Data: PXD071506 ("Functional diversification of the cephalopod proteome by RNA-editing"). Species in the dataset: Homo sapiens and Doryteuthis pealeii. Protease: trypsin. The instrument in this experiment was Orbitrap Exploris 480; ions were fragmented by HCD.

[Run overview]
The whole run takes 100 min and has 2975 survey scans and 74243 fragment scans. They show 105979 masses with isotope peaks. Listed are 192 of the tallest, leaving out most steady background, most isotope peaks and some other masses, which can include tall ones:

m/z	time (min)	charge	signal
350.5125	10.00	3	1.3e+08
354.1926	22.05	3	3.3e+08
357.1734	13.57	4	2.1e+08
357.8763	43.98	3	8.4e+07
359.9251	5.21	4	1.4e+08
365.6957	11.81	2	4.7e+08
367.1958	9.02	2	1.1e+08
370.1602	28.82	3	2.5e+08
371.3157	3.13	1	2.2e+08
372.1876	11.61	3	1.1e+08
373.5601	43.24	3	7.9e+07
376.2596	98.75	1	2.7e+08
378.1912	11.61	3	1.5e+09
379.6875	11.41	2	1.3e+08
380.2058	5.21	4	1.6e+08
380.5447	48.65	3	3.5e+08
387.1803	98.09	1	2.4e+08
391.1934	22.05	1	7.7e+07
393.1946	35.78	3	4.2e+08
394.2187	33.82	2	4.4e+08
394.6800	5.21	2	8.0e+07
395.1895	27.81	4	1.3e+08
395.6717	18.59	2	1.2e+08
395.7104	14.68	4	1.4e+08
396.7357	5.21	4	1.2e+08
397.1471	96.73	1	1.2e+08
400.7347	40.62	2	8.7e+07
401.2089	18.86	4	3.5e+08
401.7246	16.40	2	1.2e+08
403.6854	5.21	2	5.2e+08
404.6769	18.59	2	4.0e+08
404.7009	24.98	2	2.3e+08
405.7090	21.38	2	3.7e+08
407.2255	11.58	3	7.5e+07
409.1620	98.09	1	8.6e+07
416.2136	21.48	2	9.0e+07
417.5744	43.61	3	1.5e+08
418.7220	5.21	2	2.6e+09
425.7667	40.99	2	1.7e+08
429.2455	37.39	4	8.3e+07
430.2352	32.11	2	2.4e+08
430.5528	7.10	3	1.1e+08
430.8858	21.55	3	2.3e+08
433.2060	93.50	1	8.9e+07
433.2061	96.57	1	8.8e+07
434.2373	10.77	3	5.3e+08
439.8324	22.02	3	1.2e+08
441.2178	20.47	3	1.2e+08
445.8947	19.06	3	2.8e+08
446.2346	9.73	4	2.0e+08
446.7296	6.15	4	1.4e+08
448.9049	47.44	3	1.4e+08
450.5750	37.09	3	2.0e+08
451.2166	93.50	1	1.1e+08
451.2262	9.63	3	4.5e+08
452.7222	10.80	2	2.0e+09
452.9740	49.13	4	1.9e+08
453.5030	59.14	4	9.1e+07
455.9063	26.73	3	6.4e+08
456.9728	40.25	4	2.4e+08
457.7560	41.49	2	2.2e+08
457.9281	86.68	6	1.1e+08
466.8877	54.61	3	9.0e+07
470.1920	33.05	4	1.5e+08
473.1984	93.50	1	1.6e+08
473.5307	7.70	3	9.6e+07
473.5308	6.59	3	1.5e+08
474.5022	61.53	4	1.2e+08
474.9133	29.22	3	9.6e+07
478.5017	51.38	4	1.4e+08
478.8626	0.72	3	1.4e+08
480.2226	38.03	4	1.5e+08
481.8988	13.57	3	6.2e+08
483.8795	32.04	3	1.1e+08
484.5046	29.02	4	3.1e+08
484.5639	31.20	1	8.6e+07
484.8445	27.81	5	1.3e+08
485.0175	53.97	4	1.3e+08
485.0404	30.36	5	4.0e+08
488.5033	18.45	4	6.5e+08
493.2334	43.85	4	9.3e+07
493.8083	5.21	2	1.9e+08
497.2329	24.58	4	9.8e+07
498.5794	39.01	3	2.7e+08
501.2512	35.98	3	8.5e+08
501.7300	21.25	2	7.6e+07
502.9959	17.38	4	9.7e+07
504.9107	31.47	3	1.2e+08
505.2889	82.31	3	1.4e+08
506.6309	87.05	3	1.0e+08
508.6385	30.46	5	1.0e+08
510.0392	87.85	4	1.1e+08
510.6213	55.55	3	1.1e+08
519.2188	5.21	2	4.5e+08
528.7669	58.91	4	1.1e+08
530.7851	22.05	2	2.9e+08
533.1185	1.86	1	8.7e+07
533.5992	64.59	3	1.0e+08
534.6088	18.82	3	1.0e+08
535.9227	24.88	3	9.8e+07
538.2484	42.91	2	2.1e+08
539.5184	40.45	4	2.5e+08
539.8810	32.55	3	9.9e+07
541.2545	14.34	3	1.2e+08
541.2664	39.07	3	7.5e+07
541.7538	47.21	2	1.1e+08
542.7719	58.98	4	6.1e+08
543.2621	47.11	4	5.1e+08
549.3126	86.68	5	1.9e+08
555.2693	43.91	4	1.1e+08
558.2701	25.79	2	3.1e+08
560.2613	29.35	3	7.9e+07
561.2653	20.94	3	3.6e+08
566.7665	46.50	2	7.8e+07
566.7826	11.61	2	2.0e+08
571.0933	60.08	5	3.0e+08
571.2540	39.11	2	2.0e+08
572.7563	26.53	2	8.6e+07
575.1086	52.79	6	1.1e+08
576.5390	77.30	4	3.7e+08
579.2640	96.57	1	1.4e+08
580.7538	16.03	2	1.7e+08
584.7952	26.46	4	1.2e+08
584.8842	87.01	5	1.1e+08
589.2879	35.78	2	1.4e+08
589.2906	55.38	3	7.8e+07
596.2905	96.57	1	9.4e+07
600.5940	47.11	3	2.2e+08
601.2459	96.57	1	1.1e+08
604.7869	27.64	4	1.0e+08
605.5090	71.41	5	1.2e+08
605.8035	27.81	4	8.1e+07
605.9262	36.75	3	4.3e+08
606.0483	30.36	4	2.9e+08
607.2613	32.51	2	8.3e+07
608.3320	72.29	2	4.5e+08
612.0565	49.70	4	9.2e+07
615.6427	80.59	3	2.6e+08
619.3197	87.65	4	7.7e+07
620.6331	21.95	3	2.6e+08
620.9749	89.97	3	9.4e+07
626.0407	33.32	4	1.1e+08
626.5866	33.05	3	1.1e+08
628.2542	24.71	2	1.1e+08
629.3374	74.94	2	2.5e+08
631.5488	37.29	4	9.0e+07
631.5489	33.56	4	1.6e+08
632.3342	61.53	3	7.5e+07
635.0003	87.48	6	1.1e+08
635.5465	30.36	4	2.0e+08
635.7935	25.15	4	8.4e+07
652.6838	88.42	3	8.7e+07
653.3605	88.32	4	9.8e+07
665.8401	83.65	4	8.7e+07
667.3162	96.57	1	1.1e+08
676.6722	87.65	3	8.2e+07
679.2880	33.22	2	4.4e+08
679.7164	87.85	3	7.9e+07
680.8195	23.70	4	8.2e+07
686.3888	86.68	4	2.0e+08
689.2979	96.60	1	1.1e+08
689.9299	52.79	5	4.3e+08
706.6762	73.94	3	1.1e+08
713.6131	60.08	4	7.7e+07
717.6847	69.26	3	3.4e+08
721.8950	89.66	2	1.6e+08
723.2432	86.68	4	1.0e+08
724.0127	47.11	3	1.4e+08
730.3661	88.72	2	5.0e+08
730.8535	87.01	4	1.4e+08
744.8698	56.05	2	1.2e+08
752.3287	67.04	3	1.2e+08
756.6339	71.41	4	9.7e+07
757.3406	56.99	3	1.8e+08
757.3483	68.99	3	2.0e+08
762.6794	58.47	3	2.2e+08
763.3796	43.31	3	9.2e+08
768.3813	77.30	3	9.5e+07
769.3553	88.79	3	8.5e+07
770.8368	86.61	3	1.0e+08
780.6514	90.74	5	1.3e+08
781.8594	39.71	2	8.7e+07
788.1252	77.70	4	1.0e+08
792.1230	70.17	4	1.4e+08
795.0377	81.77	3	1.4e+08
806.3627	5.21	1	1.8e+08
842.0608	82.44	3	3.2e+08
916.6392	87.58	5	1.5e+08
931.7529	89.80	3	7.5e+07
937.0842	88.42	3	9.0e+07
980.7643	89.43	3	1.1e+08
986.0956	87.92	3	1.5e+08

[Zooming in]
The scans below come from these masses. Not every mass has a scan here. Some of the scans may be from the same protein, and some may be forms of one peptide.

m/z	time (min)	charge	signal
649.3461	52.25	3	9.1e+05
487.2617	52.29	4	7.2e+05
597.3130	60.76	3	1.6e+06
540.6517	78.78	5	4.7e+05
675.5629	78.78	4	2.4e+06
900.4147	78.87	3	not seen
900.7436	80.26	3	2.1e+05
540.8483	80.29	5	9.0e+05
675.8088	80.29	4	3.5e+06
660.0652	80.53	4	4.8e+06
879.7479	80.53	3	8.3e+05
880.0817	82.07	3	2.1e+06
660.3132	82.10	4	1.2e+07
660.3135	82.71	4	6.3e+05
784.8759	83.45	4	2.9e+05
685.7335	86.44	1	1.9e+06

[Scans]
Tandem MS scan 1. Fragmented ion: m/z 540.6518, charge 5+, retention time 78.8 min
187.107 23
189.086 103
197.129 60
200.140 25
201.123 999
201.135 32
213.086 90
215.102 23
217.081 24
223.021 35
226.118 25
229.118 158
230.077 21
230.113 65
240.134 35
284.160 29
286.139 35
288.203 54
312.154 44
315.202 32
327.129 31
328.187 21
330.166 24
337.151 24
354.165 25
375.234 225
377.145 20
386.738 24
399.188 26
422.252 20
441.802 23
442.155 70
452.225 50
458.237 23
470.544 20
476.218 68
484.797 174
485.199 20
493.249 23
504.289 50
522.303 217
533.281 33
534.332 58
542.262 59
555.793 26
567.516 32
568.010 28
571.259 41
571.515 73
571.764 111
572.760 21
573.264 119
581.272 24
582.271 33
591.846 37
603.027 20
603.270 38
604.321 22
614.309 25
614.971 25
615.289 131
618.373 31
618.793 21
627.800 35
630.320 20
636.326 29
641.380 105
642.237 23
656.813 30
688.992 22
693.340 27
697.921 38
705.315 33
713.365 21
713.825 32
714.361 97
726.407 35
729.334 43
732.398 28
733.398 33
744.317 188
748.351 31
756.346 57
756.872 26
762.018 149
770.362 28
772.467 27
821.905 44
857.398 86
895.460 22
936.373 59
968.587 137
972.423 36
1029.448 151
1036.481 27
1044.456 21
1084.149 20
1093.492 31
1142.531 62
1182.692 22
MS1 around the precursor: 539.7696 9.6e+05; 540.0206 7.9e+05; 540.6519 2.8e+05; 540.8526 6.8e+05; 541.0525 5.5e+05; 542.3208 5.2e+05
Labelled peaks: 288.203 -> y2 | 375.234 -> y3 | 522.303 -> y4 | 744.317 -> y5 | 857.398 -> y6 | 972.423 -> y7 | 1029.448 -> y8 | 1142.531 -> y9 | 571.764 -> y9++ | 1093.492 -> y18++ | 729.334 -> y18+++ | 229.118 -> b2 | 330.166 -> b3 | 504.289 -> y4-H2O | 748.351 -> y12-H2O++ | 312.154 -> b3-H2O | 399.188 -> b4-H2O | 201.123 -> a2 | 189.086 -> int. TS | 213.086 -> int. PD | 230.077 -> int. DN | 286.139 -> int. TSP | 327.129 -> int. PDN | 442.155 -> int. PDND | 642.237 -> int. PDNDAE
Shortlist:
* DLTSPDNDAEKENKLGDIC[+119.0041]FSLR (90%)

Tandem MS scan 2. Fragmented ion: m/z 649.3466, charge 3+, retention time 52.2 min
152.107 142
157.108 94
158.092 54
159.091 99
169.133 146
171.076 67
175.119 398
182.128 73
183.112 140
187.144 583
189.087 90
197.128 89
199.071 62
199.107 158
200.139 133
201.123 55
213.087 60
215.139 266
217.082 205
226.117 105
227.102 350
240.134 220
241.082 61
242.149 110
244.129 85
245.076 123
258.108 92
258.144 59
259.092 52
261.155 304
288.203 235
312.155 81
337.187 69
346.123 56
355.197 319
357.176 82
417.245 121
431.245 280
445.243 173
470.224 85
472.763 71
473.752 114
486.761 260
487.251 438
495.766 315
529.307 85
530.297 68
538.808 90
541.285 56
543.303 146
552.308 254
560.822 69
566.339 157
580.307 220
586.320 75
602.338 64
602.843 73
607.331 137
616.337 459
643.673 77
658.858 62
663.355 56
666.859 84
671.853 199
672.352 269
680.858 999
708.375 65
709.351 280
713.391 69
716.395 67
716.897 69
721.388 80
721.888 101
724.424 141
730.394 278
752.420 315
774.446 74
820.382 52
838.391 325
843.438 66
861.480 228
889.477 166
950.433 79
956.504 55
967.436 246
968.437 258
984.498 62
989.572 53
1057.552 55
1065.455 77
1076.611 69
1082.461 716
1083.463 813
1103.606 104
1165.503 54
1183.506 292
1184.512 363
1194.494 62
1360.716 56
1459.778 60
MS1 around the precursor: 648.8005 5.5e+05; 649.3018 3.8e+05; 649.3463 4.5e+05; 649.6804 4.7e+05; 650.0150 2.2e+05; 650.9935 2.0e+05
Labelled peaks: 261.155 -> y2 | 487.251 -> y4 | 244.129 -> y4++ | 586.320 -> y5 | 956.504 -> y8 | 1057.552 -> y9 | 566.339 -> b5 | 752.420 -> b6 | 889.477 -> b7 | 445.243 -> b7++ | 495.766 -> b8++ | 1103.606 -> b9 | 552.308 -> b9++ | 616.337 -> b10++ | 1360.716 -> b11 | 680.858 -> b11++ | 1459.778 -> b12 | 730.394 -> b12++ | 843.438 -> b14++ | 470.224 -> y4-NH3 | 175.119 -> b3-H2O++ | 486.761 -> b8-H2O++ | 543.303 -> b9-H2O++ | 607.331 -> b10-H2O++ | 671.853 -> b11-H2O++ | 672.352 -> b11-NH3++ | 721.388 -> b12-H2O++ | 724.424 -> a6 | 861.480 -> a7 | 643.673 -> prec-NH3+++ | 337.187 -> int. PEK-H2O | 355.197 -> int. PEK | 357.176 -> int. QEV | 159.091 -> immonium W | 721.888 -> b12-H2O++ 13C
Shortlist:
* RPIAQWHTLQEVPEKN (99%)

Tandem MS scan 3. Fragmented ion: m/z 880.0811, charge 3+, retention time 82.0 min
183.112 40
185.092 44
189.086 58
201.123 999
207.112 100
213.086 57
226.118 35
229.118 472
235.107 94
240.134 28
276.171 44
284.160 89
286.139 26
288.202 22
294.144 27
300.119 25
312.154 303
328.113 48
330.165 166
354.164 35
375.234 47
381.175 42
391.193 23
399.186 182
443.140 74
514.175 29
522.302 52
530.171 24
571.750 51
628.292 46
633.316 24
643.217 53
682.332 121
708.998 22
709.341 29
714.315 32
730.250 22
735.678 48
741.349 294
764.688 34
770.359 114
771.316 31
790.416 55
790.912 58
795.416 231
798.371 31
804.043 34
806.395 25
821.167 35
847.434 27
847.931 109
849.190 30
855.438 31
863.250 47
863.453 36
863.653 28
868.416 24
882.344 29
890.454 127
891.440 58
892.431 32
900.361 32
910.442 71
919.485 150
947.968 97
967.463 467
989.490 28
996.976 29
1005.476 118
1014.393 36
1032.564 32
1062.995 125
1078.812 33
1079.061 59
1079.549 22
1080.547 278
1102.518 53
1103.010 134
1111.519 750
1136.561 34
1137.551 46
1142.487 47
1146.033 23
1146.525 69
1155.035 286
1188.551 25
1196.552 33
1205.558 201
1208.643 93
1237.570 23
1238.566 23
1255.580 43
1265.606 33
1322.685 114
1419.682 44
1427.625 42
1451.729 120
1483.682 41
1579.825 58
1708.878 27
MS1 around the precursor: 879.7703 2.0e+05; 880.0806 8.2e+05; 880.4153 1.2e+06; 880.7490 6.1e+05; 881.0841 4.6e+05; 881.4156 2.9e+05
Labelled peaks: 288.202 -> y2 | 375.234 -> y3 | 522.302 -> y4 | 682.332 -> y5 | 795.416 -> y6 | 910.442 -> y7 | 967.463 -> y8 | 1080.547 -> y9 | 1208.643 -> y10 | 1322.685 -> y11 | 1451.729 -> y12 | 1579.825 -> y13 | 790.416 -> y13++ | 1708.878 -> y14 | 890.454 -> y15++ | 947.968 -> y16++ | 1005.476 -> y17++ | 1062.995 -> y18++ | 1111.519 -> y19++ | 1155.035 -> y20++ | 770.359 -> y20+++ | 1205.558 -> y21++ | 804.043 -> y21+++ | 229.118 -> b2 | 330.165 -> b3 | 892.431 -> y7-H2O | 996.976 -> y17-NH3++ | 1102.518 -> y19-H2O++ | 1103.010 -> y19-NH3++ | 1146.033 -> y20-H2O++ | 1146.525 -> y20-NH3++ | 1196.552 -> y21-H2O++ | 312.154 -> b3-H2O | 399.186 -> b4-H2O | 201.123 -> a2 | 185.092 -> int. SP | 189.086 -> int. TS | 207.112 -> int. FS-CO | 213.086 -> int. PD | 235.107 -> int. FS | 286.139 -> int. TSP | 300.119 -> int. SPD | 328.113 -> int. PDD | 443.140 -> int. PDDD | 514.175 -> int. PDDDA | 643.217 -> int. PDDDAE | 790.912 -> y13++ 13C
Shortlist:
* DLTSPDDDAEKENKLGDIC[+57.0215]FSLR (99%)

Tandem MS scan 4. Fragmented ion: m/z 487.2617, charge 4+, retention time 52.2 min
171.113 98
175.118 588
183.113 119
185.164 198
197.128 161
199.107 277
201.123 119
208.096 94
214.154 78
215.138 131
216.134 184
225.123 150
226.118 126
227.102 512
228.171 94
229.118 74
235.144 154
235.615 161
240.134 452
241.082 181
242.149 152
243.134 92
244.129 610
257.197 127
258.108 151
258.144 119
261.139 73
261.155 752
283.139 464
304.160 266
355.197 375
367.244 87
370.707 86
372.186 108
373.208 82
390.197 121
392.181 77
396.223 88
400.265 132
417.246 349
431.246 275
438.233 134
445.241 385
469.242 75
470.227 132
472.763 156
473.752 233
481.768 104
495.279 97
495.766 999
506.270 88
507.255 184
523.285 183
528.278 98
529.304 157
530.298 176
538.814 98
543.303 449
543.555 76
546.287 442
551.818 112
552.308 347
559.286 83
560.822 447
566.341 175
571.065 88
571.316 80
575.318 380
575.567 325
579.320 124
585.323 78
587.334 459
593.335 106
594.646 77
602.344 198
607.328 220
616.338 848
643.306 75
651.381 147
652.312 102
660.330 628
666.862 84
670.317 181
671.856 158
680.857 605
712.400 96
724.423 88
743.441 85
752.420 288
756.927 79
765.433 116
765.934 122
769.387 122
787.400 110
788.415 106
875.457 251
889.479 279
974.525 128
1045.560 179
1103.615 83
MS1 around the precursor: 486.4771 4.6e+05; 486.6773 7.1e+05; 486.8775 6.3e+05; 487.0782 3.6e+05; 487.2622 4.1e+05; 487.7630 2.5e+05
The same neutral mass as scan 2, in a different charge state and at about the same time. The peaks in common include scan 2's b7++, b8++, b9, b9++, b10++, b11++, y2 and y4++.
Labelled peaks: 261.155 -> y2 | 390.197 -> y3 | 244.129 -> y4++ | 367.244 -> b3 | 566.341 -> b5 | 752.420 -> b6 | 889.479 -> b7 | 445.241 -> b7++ | 495.766 -> b8++ | 1103.615 -> b9 | 552.308 -> b9++ | 616.338 -> b10++ | 680.857 -> b11++ | 372.186 -> y3-H2O | 469.242 -> y4-H2O | 470.227 -> y4-NH3 | 235.615 -> y4-NH3++ | 175.118 -> b3-H2O++ | 543.303 -> b9-H2O++ | 607.328 -> b10-H2O++ | 671.856 -> b11-H2O++ | 724.423 -> a6 | 355.197 -> int. PEK
Shortlist:
* RPIAQWHTLQEVPEKN (99%)

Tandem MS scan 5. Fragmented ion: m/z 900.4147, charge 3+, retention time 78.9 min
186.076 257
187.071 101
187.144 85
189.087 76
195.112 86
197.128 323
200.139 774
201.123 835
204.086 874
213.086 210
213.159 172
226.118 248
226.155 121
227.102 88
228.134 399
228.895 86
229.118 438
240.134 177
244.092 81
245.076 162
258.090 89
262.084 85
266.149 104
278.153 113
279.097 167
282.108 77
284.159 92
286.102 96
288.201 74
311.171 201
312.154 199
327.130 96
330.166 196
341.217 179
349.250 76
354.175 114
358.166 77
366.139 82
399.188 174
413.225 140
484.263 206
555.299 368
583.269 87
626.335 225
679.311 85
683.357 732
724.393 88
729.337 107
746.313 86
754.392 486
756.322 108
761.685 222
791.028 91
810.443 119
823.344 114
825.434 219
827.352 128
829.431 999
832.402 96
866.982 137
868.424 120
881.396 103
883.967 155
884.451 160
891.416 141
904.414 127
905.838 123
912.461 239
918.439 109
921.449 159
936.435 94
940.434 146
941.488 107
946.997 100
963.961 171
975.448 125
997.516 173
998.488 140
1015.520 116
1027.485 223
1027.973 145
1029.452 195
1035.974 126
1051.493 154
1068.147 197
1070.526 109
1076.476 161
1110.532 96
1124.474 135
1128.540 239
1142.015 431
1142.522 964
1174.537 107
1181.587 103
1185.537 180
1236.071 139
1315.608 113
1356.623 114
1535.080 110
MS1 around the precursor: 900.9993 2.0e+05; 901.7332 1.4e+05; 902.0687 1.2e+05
Labelled peaks: 288.201 -> y2 | 1029.452 -> y8 | 1142.522 -> y9 | 921.449 -> y15++ | 1035.974 -> y17++ | 1142.015 -> y19++ | 1185.537 -> y20++ | 1236.071 -> y21++ | 229.118 -> b2 | 330.166 -> b3 | 1027.485 -> y17-NH3++ | 312.154 -> b3-H2O | 399.188 -> b4-H2O | 201.123 -> a2 | 327.130 -> int. PDN
Shortlist:
* DLTSPDNDAEKENKLGDIC[+119.0041]FSLR (35%)

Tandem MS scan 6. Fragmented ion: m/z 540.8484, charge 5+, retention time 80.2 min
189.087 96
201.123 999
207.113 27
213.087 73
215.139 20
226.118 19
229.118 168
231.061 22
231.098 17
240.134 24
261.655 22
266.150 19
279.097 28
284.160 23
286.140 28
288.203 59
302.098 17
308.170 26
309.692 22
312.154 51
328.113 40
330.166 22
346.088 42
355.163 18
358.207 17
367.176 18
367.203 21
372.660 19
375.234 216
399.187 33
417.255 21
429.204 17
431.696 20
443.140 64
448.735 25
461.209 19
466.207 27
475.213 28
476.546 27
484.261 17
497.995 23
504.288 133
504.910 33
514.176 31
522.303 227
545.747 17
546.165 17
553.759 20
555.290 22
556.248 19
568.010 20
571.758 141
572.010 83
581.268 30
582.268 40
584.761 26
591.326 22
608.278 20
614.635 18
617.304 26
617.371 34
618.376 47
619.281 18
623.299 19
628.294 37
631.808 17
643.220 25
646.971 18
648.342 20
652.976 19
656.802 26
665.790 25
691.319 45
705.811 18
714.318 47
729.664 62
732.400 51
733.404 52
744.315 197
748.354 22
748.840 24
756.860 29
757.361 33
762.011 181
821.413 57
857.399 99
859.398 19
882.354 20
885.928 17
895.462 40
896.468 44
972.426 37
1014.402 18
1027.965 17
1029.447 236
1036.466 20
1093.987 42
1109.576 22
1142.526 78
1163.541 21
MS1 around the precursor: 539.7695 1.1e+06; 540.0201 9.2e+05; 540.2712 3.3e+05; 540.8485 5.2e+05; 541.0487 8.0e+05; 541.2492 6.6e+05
Relative to scan 3, this peptide measures about 61.98 Da heavier. Recurring here: that scan's b2, b3, y2, y3 and y4. Moved by the same mass, divided by the ion's charge: that scan's y6 to 857.399, y7 to 972.426, y8 to 1029.447, y9 to 1142.526, y13++ to 821.413.
Labelled peaks: 288.203 -> y2 | 375.234 -> y3 | 522.303 -> y4 | 261.655 -> y4++ | 372.660 -> y5++ | 857.399 -> y6 | 429.204 -> y6++ | 972.426 -> y7 | 1029.447 -> y8 | 1142.526 -> y9 | 757.361 -> y12++ | 821.413 -> y13++ | 885.928 -> y14++ | 614.635 -> y15+++ | 1036.466 -> y17++ | 691.319 -> y17+++ | 1093.987 -> y18++ | 729.664 -> y18+++ | 762.011 -> y19+++ | 229.118 -> b2 | 330.166 -> b3 | 652.976 -> b18+++ | 358.207 -> y3-NH3 | 504.288 -> y4-H2O | 748.354 -> y12-H2O++ | 748.840 -> y12-NH3++ | 1027.965 -> y17-NH3++ | 312.154 -> b3-H2O | 399.187 -> b4-H2O | 201.123 -> a2 | 189.087 -> int. TS | 213.087 -> int. PD | 215.139 -> int. LT | 231.061 -> int. DD | 286.140 -> int. TSP | 302.098 -> int. DDA | 328.113 -> int. PDD | 346.088 -> int. DDD | 443.140 -> int. PDDD | 514.176 -> int. PDDDA | 643.220 -> int. PDDDAE
Shortlist:
* DLTSPDDDAEKENKLGDIC[+119.0041]FSLR (90%)

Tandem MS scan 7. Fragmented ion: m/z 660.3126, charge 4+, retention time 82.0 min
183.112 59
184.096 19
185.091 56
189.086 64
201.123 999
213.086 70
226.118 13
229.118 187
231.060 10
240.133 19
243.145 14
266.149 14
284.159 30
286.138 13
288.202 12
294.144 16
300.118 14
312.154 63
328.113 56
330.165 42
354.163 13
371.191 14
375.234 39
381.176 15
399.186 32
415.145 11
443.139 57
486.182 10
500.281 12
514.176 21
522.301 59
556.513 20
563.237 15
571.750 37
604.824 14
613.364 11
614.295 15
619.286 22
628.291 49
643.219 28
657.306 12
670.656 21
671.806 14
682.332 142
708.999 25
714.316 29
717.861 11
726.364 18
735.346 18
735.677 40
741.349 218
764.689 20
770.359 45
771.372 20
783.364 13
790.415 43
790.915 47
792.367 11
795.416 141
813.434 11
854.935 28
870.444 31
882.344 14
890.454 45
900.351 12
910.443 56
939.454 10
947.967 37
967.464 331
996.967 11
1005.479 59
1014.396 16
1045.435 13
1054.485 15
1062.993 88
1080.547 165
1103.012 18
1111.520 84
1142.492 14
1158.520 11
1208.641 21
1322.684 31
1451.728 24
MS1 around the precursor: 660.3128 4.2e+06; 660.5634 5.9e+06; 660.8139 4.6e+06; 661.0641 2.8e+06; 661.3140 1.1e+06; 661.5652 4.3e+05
The same neutral mass as scan 3, at another charge and at about the same time. Shared peaks include that scan's y12, y13++, y15++, y16++, y17++, y18++, y19++ and y20+++.
Labelled peaks: 288.202 -> y2 | 375.234 -> y3 | 522.301 -> y4 | 682.332 -> y5 | 795.416 -> y6 | 910.443 -> y7 | 967.464 -> y8 | 1080.547 -> y9 | 1208.641 -> y10 | 604.824 -> y10++ | 1322.684 -> y11 | 1451.728 -> y12 | 726.364 -> y12++ | 790.415 -> y13++ | 854.935 -> y14++ | 890.454 -> y15++ | 947.967 -> y16++ | 1005.479 -> y17++ | 670.656 -> y17+++ | 1062.993 -> y18++ | 708.999 -> y18+++ | 1111.520 -> y19++ | 741.349 -> y19+++ | 770.359 -> y20+++ | 229.118 -> b2 | 330.165 -> b3 | 939.454 -> y16-NH3++ | 996.967 -> y17-NH3++ | 1054.485 -> y18-NH3++ | 1103.012 -> y19-NH3++ | 312.154 -> b3-H2O | 399.186 -> b4-H2O | 201.123 -> a2 | 185.091 -> int. SP | 189.086 -> int. TS | 213.086 -> int. PD | 231.060 -> int. DD | 243.145 -> int. NK | 286.138 -> int. TSP | 300.118 -> int. SPD | 328.113 -> int. PDD | 415.145 -> int. SPDD | 443.139 -> int. PDDD | 500.281 -> int. KENK | 514.176 -> int. PDDDA | 643.219 -> int. PDDDAE | 790.915 -> y13++ 13C
Shortlist:
* DLTSPDDDAEKENKLGDIC[+57.0215]FSLR (99%)

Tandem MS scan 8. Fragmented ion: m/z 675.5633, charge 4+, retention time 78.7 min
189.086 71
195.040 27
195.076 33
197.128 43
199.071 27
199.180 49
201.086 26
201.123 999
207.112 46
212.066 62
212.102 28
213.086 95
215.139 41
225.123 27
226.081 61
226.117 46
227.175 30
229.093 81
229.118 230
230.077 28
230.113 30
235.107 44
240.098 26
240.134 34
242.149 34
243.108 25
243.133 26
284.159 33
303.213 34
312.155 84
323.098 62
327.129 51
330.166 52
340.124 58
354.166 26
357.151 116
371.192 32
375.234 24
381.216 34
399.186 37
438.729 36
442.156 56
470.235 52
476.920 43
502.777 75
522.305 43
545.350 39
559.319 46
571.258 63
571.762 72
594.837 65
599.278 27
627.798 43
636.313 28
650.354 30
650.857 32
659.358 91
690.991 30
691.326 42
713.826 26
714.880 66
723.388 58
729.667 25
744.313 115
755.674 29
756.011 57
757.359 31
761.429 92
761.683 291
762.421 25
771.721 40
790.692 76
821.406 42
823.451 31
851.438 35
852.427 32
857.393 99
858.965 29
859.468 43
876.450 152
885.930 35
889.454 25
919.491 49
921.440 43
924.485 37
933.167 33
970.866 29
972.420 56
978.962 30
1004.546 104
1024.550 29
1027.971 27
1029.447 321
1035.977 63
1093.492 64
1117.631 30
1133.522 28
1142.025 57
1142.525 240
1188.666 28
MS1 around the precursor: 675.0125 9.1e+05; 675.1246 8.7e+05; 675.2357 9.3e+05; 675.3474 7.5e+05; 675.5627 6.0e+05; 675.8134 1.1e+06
Same neutral mass as scan 1, at another charge and at about the same time. The peaks in common include scan 1's y4, y5, y6, y7, y8, y9, y9++ and y18++.
Labelled peaks: 375.234 -> y3 | 522.305 -> y4 | 744.313 -> y5 | 857.393 -> y6 | 972.420 -> y7 | 1029.447 -> y8 | 1142.525 -> y9 | 571.762 -> y9++ | 757.359 -> y12++ | 821.406 -> y13++ | 885.930 -> y14++ | 921.440 -> y15++ | 978.962 -> y16++ | 1035.977 -> y17++ | 690.991 -> y17+++ | 1093.492 -> y18++ | 1142.025 -> y19++ | 761.683 -> y19+++ | 790.692 -> y20+++ | 229.118 -> b2 | 330.166 -> b3 | 1133.522 -> y19-NH3++ | 312.155 -> b3-H2O | 399.186 -> b4-H2O | 201.123 -> a2 | 189.086 -> int. TS | 197.128 -> int. LT-H2O | 201.086 -> int. AE | 207.112 -> int. FS-CO | 213.086 -> int. PD | 215.139 -> int. LT | 230.077 -> int. DN | 235.107 -> int. FS | 327.129 -> int. PDN | 442.156 -> int. PDND | 691.326 -> y17+++ 13C
Shortlist:
* DLTSPDNDAEKENKLGDIC[+119.0041]FSLR (90%)

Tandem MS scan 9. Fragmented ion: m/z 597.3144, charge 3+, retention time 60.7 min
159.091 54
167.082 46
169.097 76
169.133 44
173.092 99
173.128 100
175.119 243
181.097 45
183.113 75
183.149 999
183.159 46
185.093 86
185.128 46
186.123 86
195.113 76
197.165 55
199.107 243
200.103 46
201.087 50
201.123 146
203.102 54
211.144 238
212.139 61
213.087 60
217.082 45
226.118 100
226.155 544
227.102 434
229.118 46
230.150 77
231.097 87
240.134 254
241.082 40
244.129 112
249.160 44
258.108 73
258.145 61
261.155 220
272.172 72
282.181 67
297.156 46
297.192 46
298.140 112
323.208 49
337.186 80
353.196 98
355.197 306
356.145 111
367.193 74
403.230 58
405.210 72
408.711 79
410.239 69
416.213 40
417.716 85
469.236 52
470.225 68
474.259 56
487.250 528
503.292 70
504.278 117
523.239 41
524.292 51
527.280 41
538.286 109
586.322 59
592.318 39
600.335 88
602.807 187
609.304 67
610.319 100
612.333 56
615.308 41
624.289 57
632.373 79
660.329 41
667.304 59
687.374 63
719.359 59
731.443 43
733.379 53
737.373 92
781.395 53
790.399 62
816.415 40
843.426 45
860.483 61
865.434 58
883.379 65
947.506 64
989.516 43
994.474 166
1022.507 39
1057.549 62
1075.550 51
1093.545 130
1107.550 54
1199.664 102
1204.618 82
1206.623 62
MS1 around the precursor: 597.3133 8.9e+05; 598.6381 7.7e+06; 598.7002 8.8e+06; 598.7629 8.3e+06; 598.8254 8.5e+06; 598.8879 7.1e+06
Against scan 4, the neutral mass is about 156.10 Da lighter. The peaks in common include scan 4's y2 and y4++. Moved by the same mass, divided by the ion's charge: scan 4's b3 to 211.144 (b2 here), b5 to 410.239 (b4 here), b7 to 733.379 (b6 here), b7++ to 367.193 (b6++ here), b8++ to 417.716 (b7++ here).
Labelled peaks: 261.155 -> y2 | 487.250 -> y4 | 244.129 -> y4++ | 586.322 -> y5 | 843.426 -> y7 | 1057.549 -> y9 | 790.399 -> y13++ | 211.144 -> b2 | 282.181 -> b3 | 410.239 -> b4 | 733.379 -> b6 | 367.193 -> b6++ | 417.716 -> b7++ | 947.506 -> b8 | 474.259 -> b8++ | 538.286 -> b9++ | 1204.618 -> b10 | 602.807 -> b10++ | 469.236 -> y4-H2O | 470.225 -> y4-NH3 | 781.395 -> y13-H2O++ | 816.415 -> b7-H2O | 408.711 -> b7-H2O++ | 183.149 -> a2 | 337.186 -> int. PEK-H2O | 355.197 -> int. PEK | 523.239 -> int. AQWH | 159.091 -> immonium W
Shortlist:
* PIAQWHTLQEVPEKN (99%)

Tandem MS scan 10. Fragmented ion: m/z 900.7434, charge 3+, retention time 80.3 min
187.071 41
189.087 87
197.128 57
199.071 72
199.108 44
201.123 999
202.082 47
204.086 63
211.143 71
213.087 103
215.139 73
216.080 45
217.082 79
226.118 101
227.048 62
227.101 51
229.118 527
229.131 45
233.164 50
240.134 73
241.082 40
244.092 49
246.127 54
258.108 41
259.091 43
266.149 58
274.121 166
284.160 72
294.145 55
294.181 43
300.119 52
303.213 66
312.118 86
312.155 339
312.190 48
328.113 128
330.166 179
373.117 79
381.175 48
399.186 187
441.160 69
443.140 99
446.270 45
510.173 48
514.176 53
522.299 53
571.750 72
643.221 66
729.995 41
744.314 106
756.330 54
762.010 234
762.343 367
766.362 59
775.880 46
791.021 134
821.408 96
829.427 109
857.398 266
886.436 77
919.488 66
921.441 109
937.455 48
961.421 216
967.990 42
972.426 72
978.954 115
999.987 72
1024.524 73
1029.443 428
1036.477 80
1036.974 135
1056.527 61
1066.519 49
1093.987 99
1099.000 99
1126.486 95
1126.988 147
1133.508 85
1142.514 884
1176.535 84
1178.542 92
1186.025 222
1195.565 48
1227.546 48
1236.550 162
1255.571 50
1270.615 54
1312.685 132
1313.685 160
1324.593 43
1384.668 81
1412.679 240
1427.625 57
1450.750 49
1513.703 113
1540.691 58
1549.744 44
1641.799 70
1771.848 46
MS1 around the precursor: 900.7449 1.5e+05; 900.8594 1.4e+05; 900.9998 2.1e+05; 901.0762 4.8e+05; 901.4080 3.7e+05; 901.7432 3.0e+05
Same neutral mass as scan 6, in a different charge state and at about the same time. Shared peaks include that scan's y4, y6, y7, y8, y9, y13++, y17++ and y18++.
Labelled peaks: 522.299 -> y4 | 857.398 -> y6 | 972.426 -> y7 | 1029.443 -> y8 | 1142.514 -> y9 | 1270.615 -> y10 | 1384.668 -> y11 | 1513.703 -> y12 | 1641.799 -> y13 | 821.408 -> y13++ | 921.441 -> y15++ | 1036.477 -> y17++ | 1093.987 -> y18++ | 1186.025 -> y20++ | 791.021 -> y20+++ | 1236.550 -> y21++ | 229.118 -> b2 | 330.166 -> b3 | 744.314 -> b7 | 978.954 -> b18++ | 1133.508 -> y19-H2O++ | 1227.546 -> y21-H2O++ | 312.155 -> b3-H2O | 399.186 -> b4-H2O | 1540.691 -> b14-H2O | 201.123 -> a2 | 187.071 -> int. DA | 189.087 -> int. TS | 197.128 -> int. LT-H2O | 213.087 -> int. PD | 215.139 -> int. LT | 244.092 -> int. EN | 300.119 -> int. SPD | 328.113 -> int. PDD | 443.140 -> int. PDDD | 514.176 -> int. PDDDA | 643.221 -> int. PDDDAE | 1036.974 -> y17++ 13C
Shortlist:
* DLTSPDDDAEKENKLGDIC[+119.0041]FSLR (90%)

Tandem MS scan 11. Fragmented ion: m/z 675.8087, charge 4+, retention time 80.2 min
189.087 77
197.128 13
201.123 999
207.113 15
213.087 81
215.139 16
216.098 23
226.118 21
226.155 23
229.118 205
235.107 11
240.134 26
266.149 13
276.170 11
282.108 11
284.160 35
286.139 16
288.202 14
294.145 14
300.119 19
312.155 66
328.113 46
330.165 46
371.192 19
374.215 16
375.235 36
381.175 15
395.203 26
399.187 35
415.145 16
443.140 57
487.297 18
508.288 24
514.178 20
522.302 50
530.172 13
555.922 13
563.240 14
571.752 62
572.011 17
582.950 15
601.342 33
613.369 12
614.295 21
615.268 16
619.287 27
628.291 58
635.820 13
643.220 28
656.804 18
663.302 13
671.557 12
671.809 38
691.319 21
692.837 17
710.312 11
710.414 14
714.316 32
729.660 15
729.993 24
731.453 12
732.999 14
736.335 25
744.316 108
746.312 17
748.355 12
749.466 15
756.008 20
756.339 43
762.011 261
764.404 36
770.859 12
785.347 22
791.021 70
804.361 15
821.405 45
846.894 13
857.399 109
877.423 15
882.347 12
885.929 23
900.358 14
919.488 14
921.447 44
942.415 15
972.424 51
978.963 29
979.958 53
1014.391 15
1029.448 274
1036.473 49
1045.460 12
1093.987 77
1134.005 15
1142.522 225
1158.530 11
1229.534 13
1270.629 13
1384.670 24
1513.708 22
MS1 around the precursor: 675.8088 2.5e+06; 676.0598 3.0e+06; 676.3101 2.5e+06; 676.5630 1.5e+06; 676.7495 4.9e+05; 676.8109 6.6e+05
Same neutral mass as scan 6, in a different charge state and at about the same time. The peaks in common include scan 6's y9, y13++, y14++, y17++, y17+++, y18++, y18+++ and y19+++.
Labelled peaks: 288.202 -> y2 | 375.235 -> y3 | 522.302 -> y4 | 857.399 -> y6 | 972.424 -> y7 | 1029.448 -> y8 | 1142.522 -> y9 | 1270.629 -> y10 | 635.820 -> y10++ | 1384.670 -> y11 | 692.837 -> y11++ | 1513.708 -> y12 | 821.405 -> y13++ | 885.929 -> y14++ | 921.447 -> y15++ | 1036.473 -> y17++ | 691.319 -> y17+++ | 1093.987 -> y18++ | 729.660 -> y18+++ | 762.011 -> y19+++ | 791.021 -> y20+++ | 229.118 -> b2 | 330.165 -> b3 | 978.963 -> b18++ | 748.355 -> y12-H2O++ | 1134.005 -> y19-NH3++ | 312.155 -> b3-H2O | 399.187 -> b4-H2O | 201.123 -> a2 | 671.557 -> prec-NH3++++ | 189.087 -> int. TS | 197.128 -> int. LT-H2O | 207.113 -> int. FS-CO | 213.087 -> int. PD | 215.139 -> int. LT | 235.107 -> int. FS | 282.108 -> int. SPD-H2O | 286.139 -> int. TSP | 300.119 -> int. SPD | 328.113 -> int. PDD | 415.145 -> int. SPDD | 443.140 -> int. PDDD | 514.178 -> int. PDDDA | 643.220 -> int. PDDDAE | 729.993 -> y18+++ 13C
Shortlist:
* DLTSPDDDAEKENKLGDIC[+119.0041]FSLR (90%)

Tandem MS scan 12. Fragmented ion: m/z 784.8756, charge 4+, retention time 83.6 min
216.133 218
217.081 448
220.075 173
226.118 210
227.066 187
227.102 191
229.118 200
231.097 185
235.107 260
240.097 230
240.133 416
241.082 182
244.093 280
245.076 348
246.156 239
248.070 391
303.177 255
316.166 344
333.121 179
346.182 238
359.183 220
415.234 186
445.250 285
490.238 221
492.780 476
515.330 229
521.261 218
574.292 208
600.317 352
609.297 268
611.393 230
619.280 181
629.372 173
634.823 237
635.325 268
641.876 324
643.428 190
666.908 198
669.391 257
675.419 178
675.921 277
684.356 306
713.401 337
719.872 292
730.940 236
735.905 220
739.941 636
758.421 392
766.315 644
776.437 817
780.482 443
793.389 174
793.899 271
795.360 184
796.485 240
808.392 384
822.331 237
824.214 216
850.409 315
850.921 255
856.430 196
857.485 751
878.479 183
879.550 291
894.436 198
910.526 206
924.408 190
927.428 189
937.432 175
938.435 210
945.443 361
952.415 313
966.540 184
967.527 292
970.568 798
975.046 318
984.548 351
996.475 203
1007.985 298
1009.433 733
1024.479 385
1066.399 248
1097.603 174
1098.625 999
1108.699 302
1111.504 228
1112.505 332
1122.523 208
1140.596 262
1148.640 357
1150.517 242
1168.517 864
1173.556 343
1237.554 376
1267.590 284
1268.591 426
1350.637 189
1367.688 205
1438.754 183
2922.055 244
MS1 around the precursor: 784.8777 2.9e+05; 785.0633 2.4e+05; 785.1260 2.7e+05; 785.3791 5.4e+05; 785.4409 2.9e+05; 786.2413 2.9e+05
Labelled peaks: 490.238 -> y3 | 619.280 -> y4 | 766.315 -> y5 | 952.415 -> y7 | 1009.433 -> y8 | 1122.523 -> y9 | 1237.554 -> y10 | 1350.637 -> y11 | 1112.505 -> y19++ | 235.107 -> b2 | 856.430 -> b7 | 521.261 -> b9++ | 1140.596 -> b10 | 634.823 -> b11++ | 1367.688 -> b12 | 684.356 -> b12++ | 1438.754 -> b13 | 719.872 -> b13++ | 793.389 -> b14++ | 850.409 -> b15++ | 1007.985 -> b18++ | 945.443 -> y8-CH4SO | 1173.556 -> y10-CH4SO | 346.182 -> b3-NH3 | 1024.479 -> b9-NH3 | 333.121 -> int. AM[+15.9949]N | 635.325 -> b11++ 13C
Shortlist:
* FSKHDQIGQVQVAM[+15.9949]NSIDLGSVM[+15.9949]EEWR (99%)

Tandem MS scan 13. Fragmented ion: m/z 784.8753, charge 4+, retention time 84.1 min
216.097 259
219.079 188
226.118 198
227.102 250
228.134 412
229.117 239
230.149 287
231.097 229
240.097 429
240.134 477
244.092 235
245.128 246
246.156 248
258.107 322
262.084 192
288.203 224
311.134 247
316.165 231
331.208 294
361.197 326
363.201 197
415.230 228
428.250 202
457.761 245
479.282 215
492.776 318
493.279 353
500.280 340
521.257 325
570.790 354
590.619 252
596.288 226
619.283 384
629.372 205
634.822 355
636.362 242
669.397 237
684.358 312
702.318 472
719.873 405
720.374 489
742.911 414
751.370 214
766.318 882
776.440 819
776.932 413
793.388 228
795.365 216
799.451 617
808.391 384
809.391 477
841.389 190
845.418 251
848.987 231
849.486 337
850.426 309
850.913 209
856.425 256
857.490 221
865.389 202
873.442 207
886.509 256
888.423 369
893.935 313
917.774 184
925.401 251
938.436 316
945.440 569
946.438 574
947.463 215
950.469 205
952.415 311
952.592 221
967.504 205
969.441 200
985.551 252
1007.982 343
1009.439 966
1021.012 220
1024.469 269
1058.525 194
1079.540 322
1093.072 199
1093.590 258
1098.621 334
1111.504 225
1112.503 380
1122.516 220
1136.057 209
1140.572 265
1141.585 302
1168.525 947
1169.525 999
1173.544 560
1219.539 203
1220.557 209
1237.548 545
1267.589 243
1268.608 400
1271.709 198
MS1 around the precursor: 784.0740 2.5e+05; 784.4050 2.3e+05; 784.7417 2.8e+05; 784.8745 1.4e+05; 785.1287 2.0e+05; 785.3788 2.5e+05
Same precursor as scan 12. Recurring here: scan 12's b18++, y4, y5, y7, y8, y9, y10 and y19++.
Labelled peaks: 361.197 -> y2 | 619.283 -> y4 | 766.318 -> y5 | 865.389 -> y6 | 952.415 -> y7 | 1009.439 -> y8 | 1122.516 -> y9 | 1237.548 -> y10 | 1112.503 -> y19++ | 363.201 -> b3 | 856.425 -> b7 | 521.257 -> b9++ | 1140.572 -> b10 | 570.790 -> b10++ | 634.822 -> b11++ | 684.358 -> b12++ | 719.873 -> b13++ | 793.388 -> b14++ | 893.935 -> b16++ | 596.288 -> b16+++ | 950.469 -> b17++ | 1007.982 -> b18++ | 702.318 -> y5-CH4SO | 888.423 -> y7-CH4SO | 945.440 -> y8-CH4SO | 1058.525 -> y9-CH4SO | 1173.544 -> y10-CH4SO | 1219.539 -> y10-H2O | 1024.469 -> b9-NH3 | 720.374 -> b13++ 13C | 946.438 -> y8-CH4SO 13C | 1141.585 -> b10 13C
Shortlist:
* FSKHDQIGQVQVAM[+15.9949]NSIDLGSVM[+15.9949]EEWR (99%)

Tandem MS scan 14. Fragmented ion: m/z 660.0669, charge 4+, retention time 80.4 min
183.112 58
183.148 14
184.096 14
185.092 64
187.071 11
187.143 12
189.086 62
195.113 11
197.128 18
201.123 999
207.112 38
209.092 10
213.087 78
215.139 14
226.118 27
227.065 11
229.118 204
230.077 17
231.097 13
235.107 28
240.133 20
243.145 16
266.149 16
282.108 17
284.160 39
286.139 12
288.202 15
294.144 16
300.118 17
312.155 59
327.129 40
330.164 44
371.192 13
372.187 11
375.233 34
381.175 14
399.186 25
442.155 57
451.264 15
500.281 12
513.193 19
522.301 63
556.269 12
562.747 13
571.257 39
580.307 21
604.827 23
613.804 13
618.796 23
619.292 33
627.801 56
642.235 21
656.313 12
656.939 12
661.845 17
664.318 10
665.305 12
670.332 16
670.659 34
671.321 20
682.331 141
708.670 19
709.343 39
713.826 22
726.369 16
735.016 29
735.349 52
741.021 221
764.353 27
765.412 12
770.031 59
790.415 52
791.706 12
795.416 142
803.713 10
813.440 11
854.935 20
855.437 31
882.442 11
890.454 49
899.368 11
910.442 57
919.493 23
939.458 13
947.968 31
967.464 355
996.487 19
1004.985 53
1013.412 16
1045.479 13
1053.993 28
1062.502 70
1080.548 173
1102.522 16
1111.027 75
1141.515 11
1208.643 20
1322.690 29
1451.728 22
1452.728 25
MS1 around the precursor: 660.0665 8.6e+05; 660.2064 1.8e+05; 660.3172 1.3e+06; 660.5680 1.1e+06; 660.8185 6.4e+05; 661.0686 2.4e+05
Relative to scan 1, the neutral mass is about 61.98 Da lighter. The peaks in common include that scan's b2, b3, y2, y3 and y4. Shifted by that mass: that scan's y5 to 682.331, y6 to 795.416, y7 to 910.442, y8 to 967.464, y9 to 1080.548.
Labelled peaks: 288.202 -> y2 | 375.233 -> y3 | 522.301 -> y4 | 682.331 -> y5 | 795.416 -> y6 | 910.442 -> y7 | 967.464 -> y8 | 1080.548 -> y9 | 1208.643 -> y10 | 604.827 -> y10++ | 1322.690 -> y11 | 661.845 -> y11++ | 1451.728 -> y12 | 726.369 -> y12++ | 790.415 -> y13++ | 854.935 -> y14++ | 890.454 -> y15++ | 947.968 -> y16++ | 1004.985 -> y17++ | 670.332 -> y17+++ | 1062.502 -> y18++ | 708.670 -> y18+++ | 1111.027 -> y19++ | 741.021 -> y19+++ | 770.031 -> y20+++ | 803.713 -> y21+++ | 229.118 -> b2 | 330.164 -> b3 | 664.318 -> y5-H2O | 665.305 -> y5-NH3 | 939.458 -> y16-NH3++ | 1053.993 -> y18-NH3++ | 1102.522 -> y19-NH3++ | 312.155 -> b3-H2O | 399.186 -> b4-H2O | 201.123 -> a2 | 185.092 -> int. SP | 187.071 -> int. DA | 187.143 -> int. LT-CO | 189.086 -> int. TS | 197.128 -> int. LT-H2O | 207.112 -> int. FS-CO | 213.087 -> int. PD | 215.139 -> int. LT | 230.077 -> int. DN | 235.107 -> int. FS | 243.145 -> int. NK | 282.108 -> int. SPD-H2O | 286.139 -> int. TSP | 300.118 -> int. SPD | 327.129 -> int. PDN | 372.187 -> int. KEN | 442.155 -> int. PDND | 500.281 -> int. KENK | 513.193 -> int. PDNDA | 642.235 -> int. PDNDAE | 855.437 -> y14++ 13C | 1452.728 -> y12 13C
Shortlist:
* DLTSPDNDAEKENKLGDIC[+57.0215]FSLR (99%)

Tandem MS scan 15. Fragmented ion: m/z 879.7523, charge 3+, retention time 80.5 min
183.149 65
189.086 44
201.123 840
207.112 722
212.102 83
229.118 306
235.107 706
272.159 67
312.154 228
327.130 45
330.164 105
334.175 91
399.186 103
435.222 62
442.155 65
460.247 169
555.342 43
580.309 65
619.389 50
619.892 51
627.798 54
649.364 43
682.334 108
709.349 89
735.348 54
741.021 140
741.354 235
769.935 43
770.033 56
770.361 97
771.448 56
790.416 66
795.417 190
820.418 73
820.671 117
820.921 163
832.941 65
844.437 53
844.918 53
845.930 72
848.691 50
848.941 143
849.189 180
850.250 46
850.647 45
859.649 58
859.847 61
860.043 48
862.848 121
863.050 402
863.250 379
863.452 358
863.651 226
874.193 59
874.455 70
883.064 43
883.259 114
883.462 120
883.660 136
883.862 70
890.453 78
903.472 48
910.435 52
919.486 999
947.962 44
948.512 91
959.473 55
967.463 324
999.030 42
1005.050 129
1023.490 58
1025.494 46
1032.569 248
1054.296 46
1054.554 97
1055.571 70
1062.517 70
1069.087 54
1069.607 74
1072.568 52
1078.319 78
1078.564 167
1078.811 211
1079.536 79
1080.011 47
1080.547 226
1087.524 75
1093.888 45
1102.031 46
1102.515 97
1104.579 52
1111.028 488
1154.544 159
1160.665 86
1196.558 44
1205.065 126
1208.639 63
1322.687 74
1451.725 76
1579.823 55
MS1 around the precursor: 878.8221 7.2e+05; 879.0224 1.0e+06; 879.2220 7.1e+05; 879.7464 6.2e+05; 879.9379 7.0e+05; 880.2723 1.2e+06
The same neutral mass as scan 14, in a different charge state and at about the same time. Shared peaks include scan 14's y10, y11, y12, y13++, y15++, y16++, y19++ and y20+++.
Labelled peaks: 682.334 -> y5 | 795.417 -> y6 | 910.435 -> y7 | 967.463 -> y8 | 1080.547 -> y9 | 1208.639 -> y10 | 1322.687 -> y11 | 1451.725 -> y12 | 1579.823 -> y13 | 790.416 -> y13++ | 890.453 -> y15++ | 947.962 -> y16++ | 1111.028 -> y19++ | 1154.544 -> y20++ | 770.033 -> y20+++ | 1205.065 -> y21++ | 229.118 -> b2 | 330.164 -> b3 | 845.930 -> y14-H2O++ | 1102.031 -> y19-H2O++ | 1102.515 -> y19-NH3++ | 1196.558 -> y21-NH3++ | 312.154 -> b3-H2O | 399.186 -> b4-H2O | 201.123 -> a2 | 327.130 -> int. PDN | 442.155 -> int. PDND | 770.361 -> y20+++ 13C
Shortlist:
* DLTSPDNDAEKENKLGDIC[+57.0215]FSLR (99%)

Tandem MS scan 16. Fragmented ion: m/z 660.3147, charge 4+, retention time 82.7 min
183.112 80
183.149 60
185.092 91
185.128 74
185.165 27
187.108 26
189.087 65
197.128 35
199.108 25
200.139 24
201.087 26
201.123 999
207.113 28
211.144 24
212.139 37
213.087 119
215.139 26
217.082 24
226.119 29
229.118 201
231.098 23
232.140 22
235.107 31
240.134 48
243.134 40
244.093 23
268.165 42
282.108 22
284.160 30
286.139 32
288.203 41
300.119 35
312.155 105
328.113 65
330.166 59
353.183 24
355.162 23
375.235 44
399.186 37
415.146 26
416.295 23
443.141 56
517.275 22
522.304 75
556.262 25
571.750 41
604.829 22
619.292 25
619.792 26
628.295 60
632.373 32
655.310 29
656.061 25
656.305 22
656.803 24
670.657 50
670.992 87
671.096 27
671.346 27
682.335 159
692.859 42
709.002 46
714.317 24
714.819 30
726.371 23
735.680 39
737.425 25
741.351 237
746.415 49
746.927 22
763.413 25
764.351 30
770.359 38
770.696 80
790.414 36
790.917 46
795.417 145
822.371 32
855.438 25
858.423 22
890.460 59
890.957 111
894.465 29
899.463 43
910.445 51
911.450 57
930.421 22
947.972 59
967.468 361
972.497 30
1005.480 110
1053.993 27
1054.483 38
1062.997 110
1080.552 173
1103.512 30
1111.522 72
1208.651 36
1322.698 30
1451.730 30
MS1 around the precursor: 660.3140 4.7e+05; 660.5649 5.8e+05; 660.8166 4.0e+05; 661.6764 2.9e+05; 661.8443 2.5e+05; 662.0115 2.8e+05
Same neutral mass as scan 3, at another charge. Shared peaks include that scan's y12, y13++, y15++, y16++, y17++, y18++, y19++ and y20+++.
Labelled peaks: 288.203 -> y2 | 375.235 -> y3 | 522.304 -> y4 | 682.335 -> y5 | 795.417 -> y6 | 910.445 -> y7 | 967.468 -> y8 | 1080.552 -> y9 | 1208.651 -> y10 | 604.829 -> y10++ | 1322.698 -> y11 | 1451.730 -> y12 | 726.371 -> y12++ | 790.414 -> y13++ | 890.460 -> y15++ | 947.972 -> y16++ | 1005.480 -> y17++ | 670.657 -> y17+++ | 1062.997 -> y18++ | 709.002 -> y18+++ | 1111.522 -> y19++ | 741.351 -> y19+++ | 770.359 -> y20+++ | 229.118 -> b2 | 330.166 -> b3 | 1053.993 -> y18-H2O++ | 1054.483 -> y18-NH3++ | 312.155 -> b3-H2O | 399.186 -> b4-H2O | 201.123 -> a2 | 656.061 -> prec-NH3++++ | 185.092 -> int. SP | 189.087 -> int. TS | 197.128 -> int. LT-H2O | 201.087 -> int. AE | 207.113 -> int. FS-CO | 213.087 -> int. PD | 215.139 -> int. LT | 235.107 -> int. FS | 244.093 -> int. EN | 282.108 -> int. SPD-H2O | 286.139 -> int. TSP | 300.119 -> int. SPD | 328.113 -> int. PDD | 415.146 -> int. SPDD | 443.141 -> int. PDDD | 670.992 -> y17+++ 13C | 770.696 -> y20+++ 13C | 790.917 -> y13++ 13C | 890.957 -> y15++ 13C | 911.450 -> y7 13C
Shortlist:
* DLTSPDDDAEKENKLGDIC[+57.0215]FSLR (99%)

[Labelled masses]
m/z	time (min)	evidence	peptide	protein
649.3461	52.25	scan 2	RPIAQWHTLQEVPEKN	a variant or close relative of Synaptotagmin (Q25393)
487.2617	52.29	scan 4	RPIAQWHTLQEVPEKN	a variant or close relative of Synaptotagmin (Q25393)
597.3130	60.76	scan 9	PIAQWHTLQEVPEKN	a variant or close relative of Synaptotagmin (Q25393)
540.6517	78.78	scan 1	DLTSPDNDAEKENKLGDIC[+119.0041]FSLR	Synaptotagmin (Q25393)
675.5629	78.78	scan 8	DLTSPDNDAEKENKLGDIC[+119.0041]FSLR	Synaptotagmin (Q25393)
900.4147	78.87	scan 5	DLTSPDNDAEKENKLGDIC[+119.0041]FSLR (only a guess)	Synaptotagmin (Q25393), if the peptide is right
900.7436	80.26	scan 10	DLTSPDDDAEKENKLGDIC[+119.0041]FSLR	Synaptotagmin (Q25393) (or a close relative)
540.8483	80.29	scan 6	DLTSPDDDAEKENKLGDIC[+119.0041]FSLR	Synaptotagmin (Q25393) (or a close relative)
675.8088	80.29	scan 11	DLTSPDDDAEKENKLGDIC[+119.0041]FSLR	Synaptotagmin (Q25393) (or a close relative)
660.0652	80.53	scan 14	DLTSPDNDAEKENKLGDIC[+57.0215]FSLR	Synaptotagmin (Q25393)
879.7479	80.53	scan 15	DLTSPDNDAEKENKLGDIC[+57.0215]FSLR	Synaptotagmin (Q25393)
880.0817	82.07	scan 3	DLTSPDDDAEKENKLGDIC[+57.0215]FSLR	Synaptotagmin (Q25393) (or a close relative)
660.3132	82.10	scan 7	DLTSPDDDAEKENKLGDIC[+57.0215]FSLR	Synaptotagmin (Q25393) (or a close relative)
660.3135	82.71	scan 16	DLTSPDDDAEKENKLGDIC[+57.0215]FSLR	Synaptotagmin (Q25393) (or a close relative)
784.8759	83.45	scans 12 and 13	FSKHDQIGQVQVAM[+15.9949]NSIDLGSVM[+15.9949]EEWR	Synaptotagmin (Q25393)
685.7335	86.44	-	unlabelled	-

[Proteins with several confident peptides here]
- Scans 1, 2, 3, 4, 6, 7, 8, 9, 10, 11, 12, 13, 14, 15 and 16: 5 peptides of Synaptotagmin (Q25393, Doryteuthis pealeii) or of its close relatives. Scan 5 may belong here too.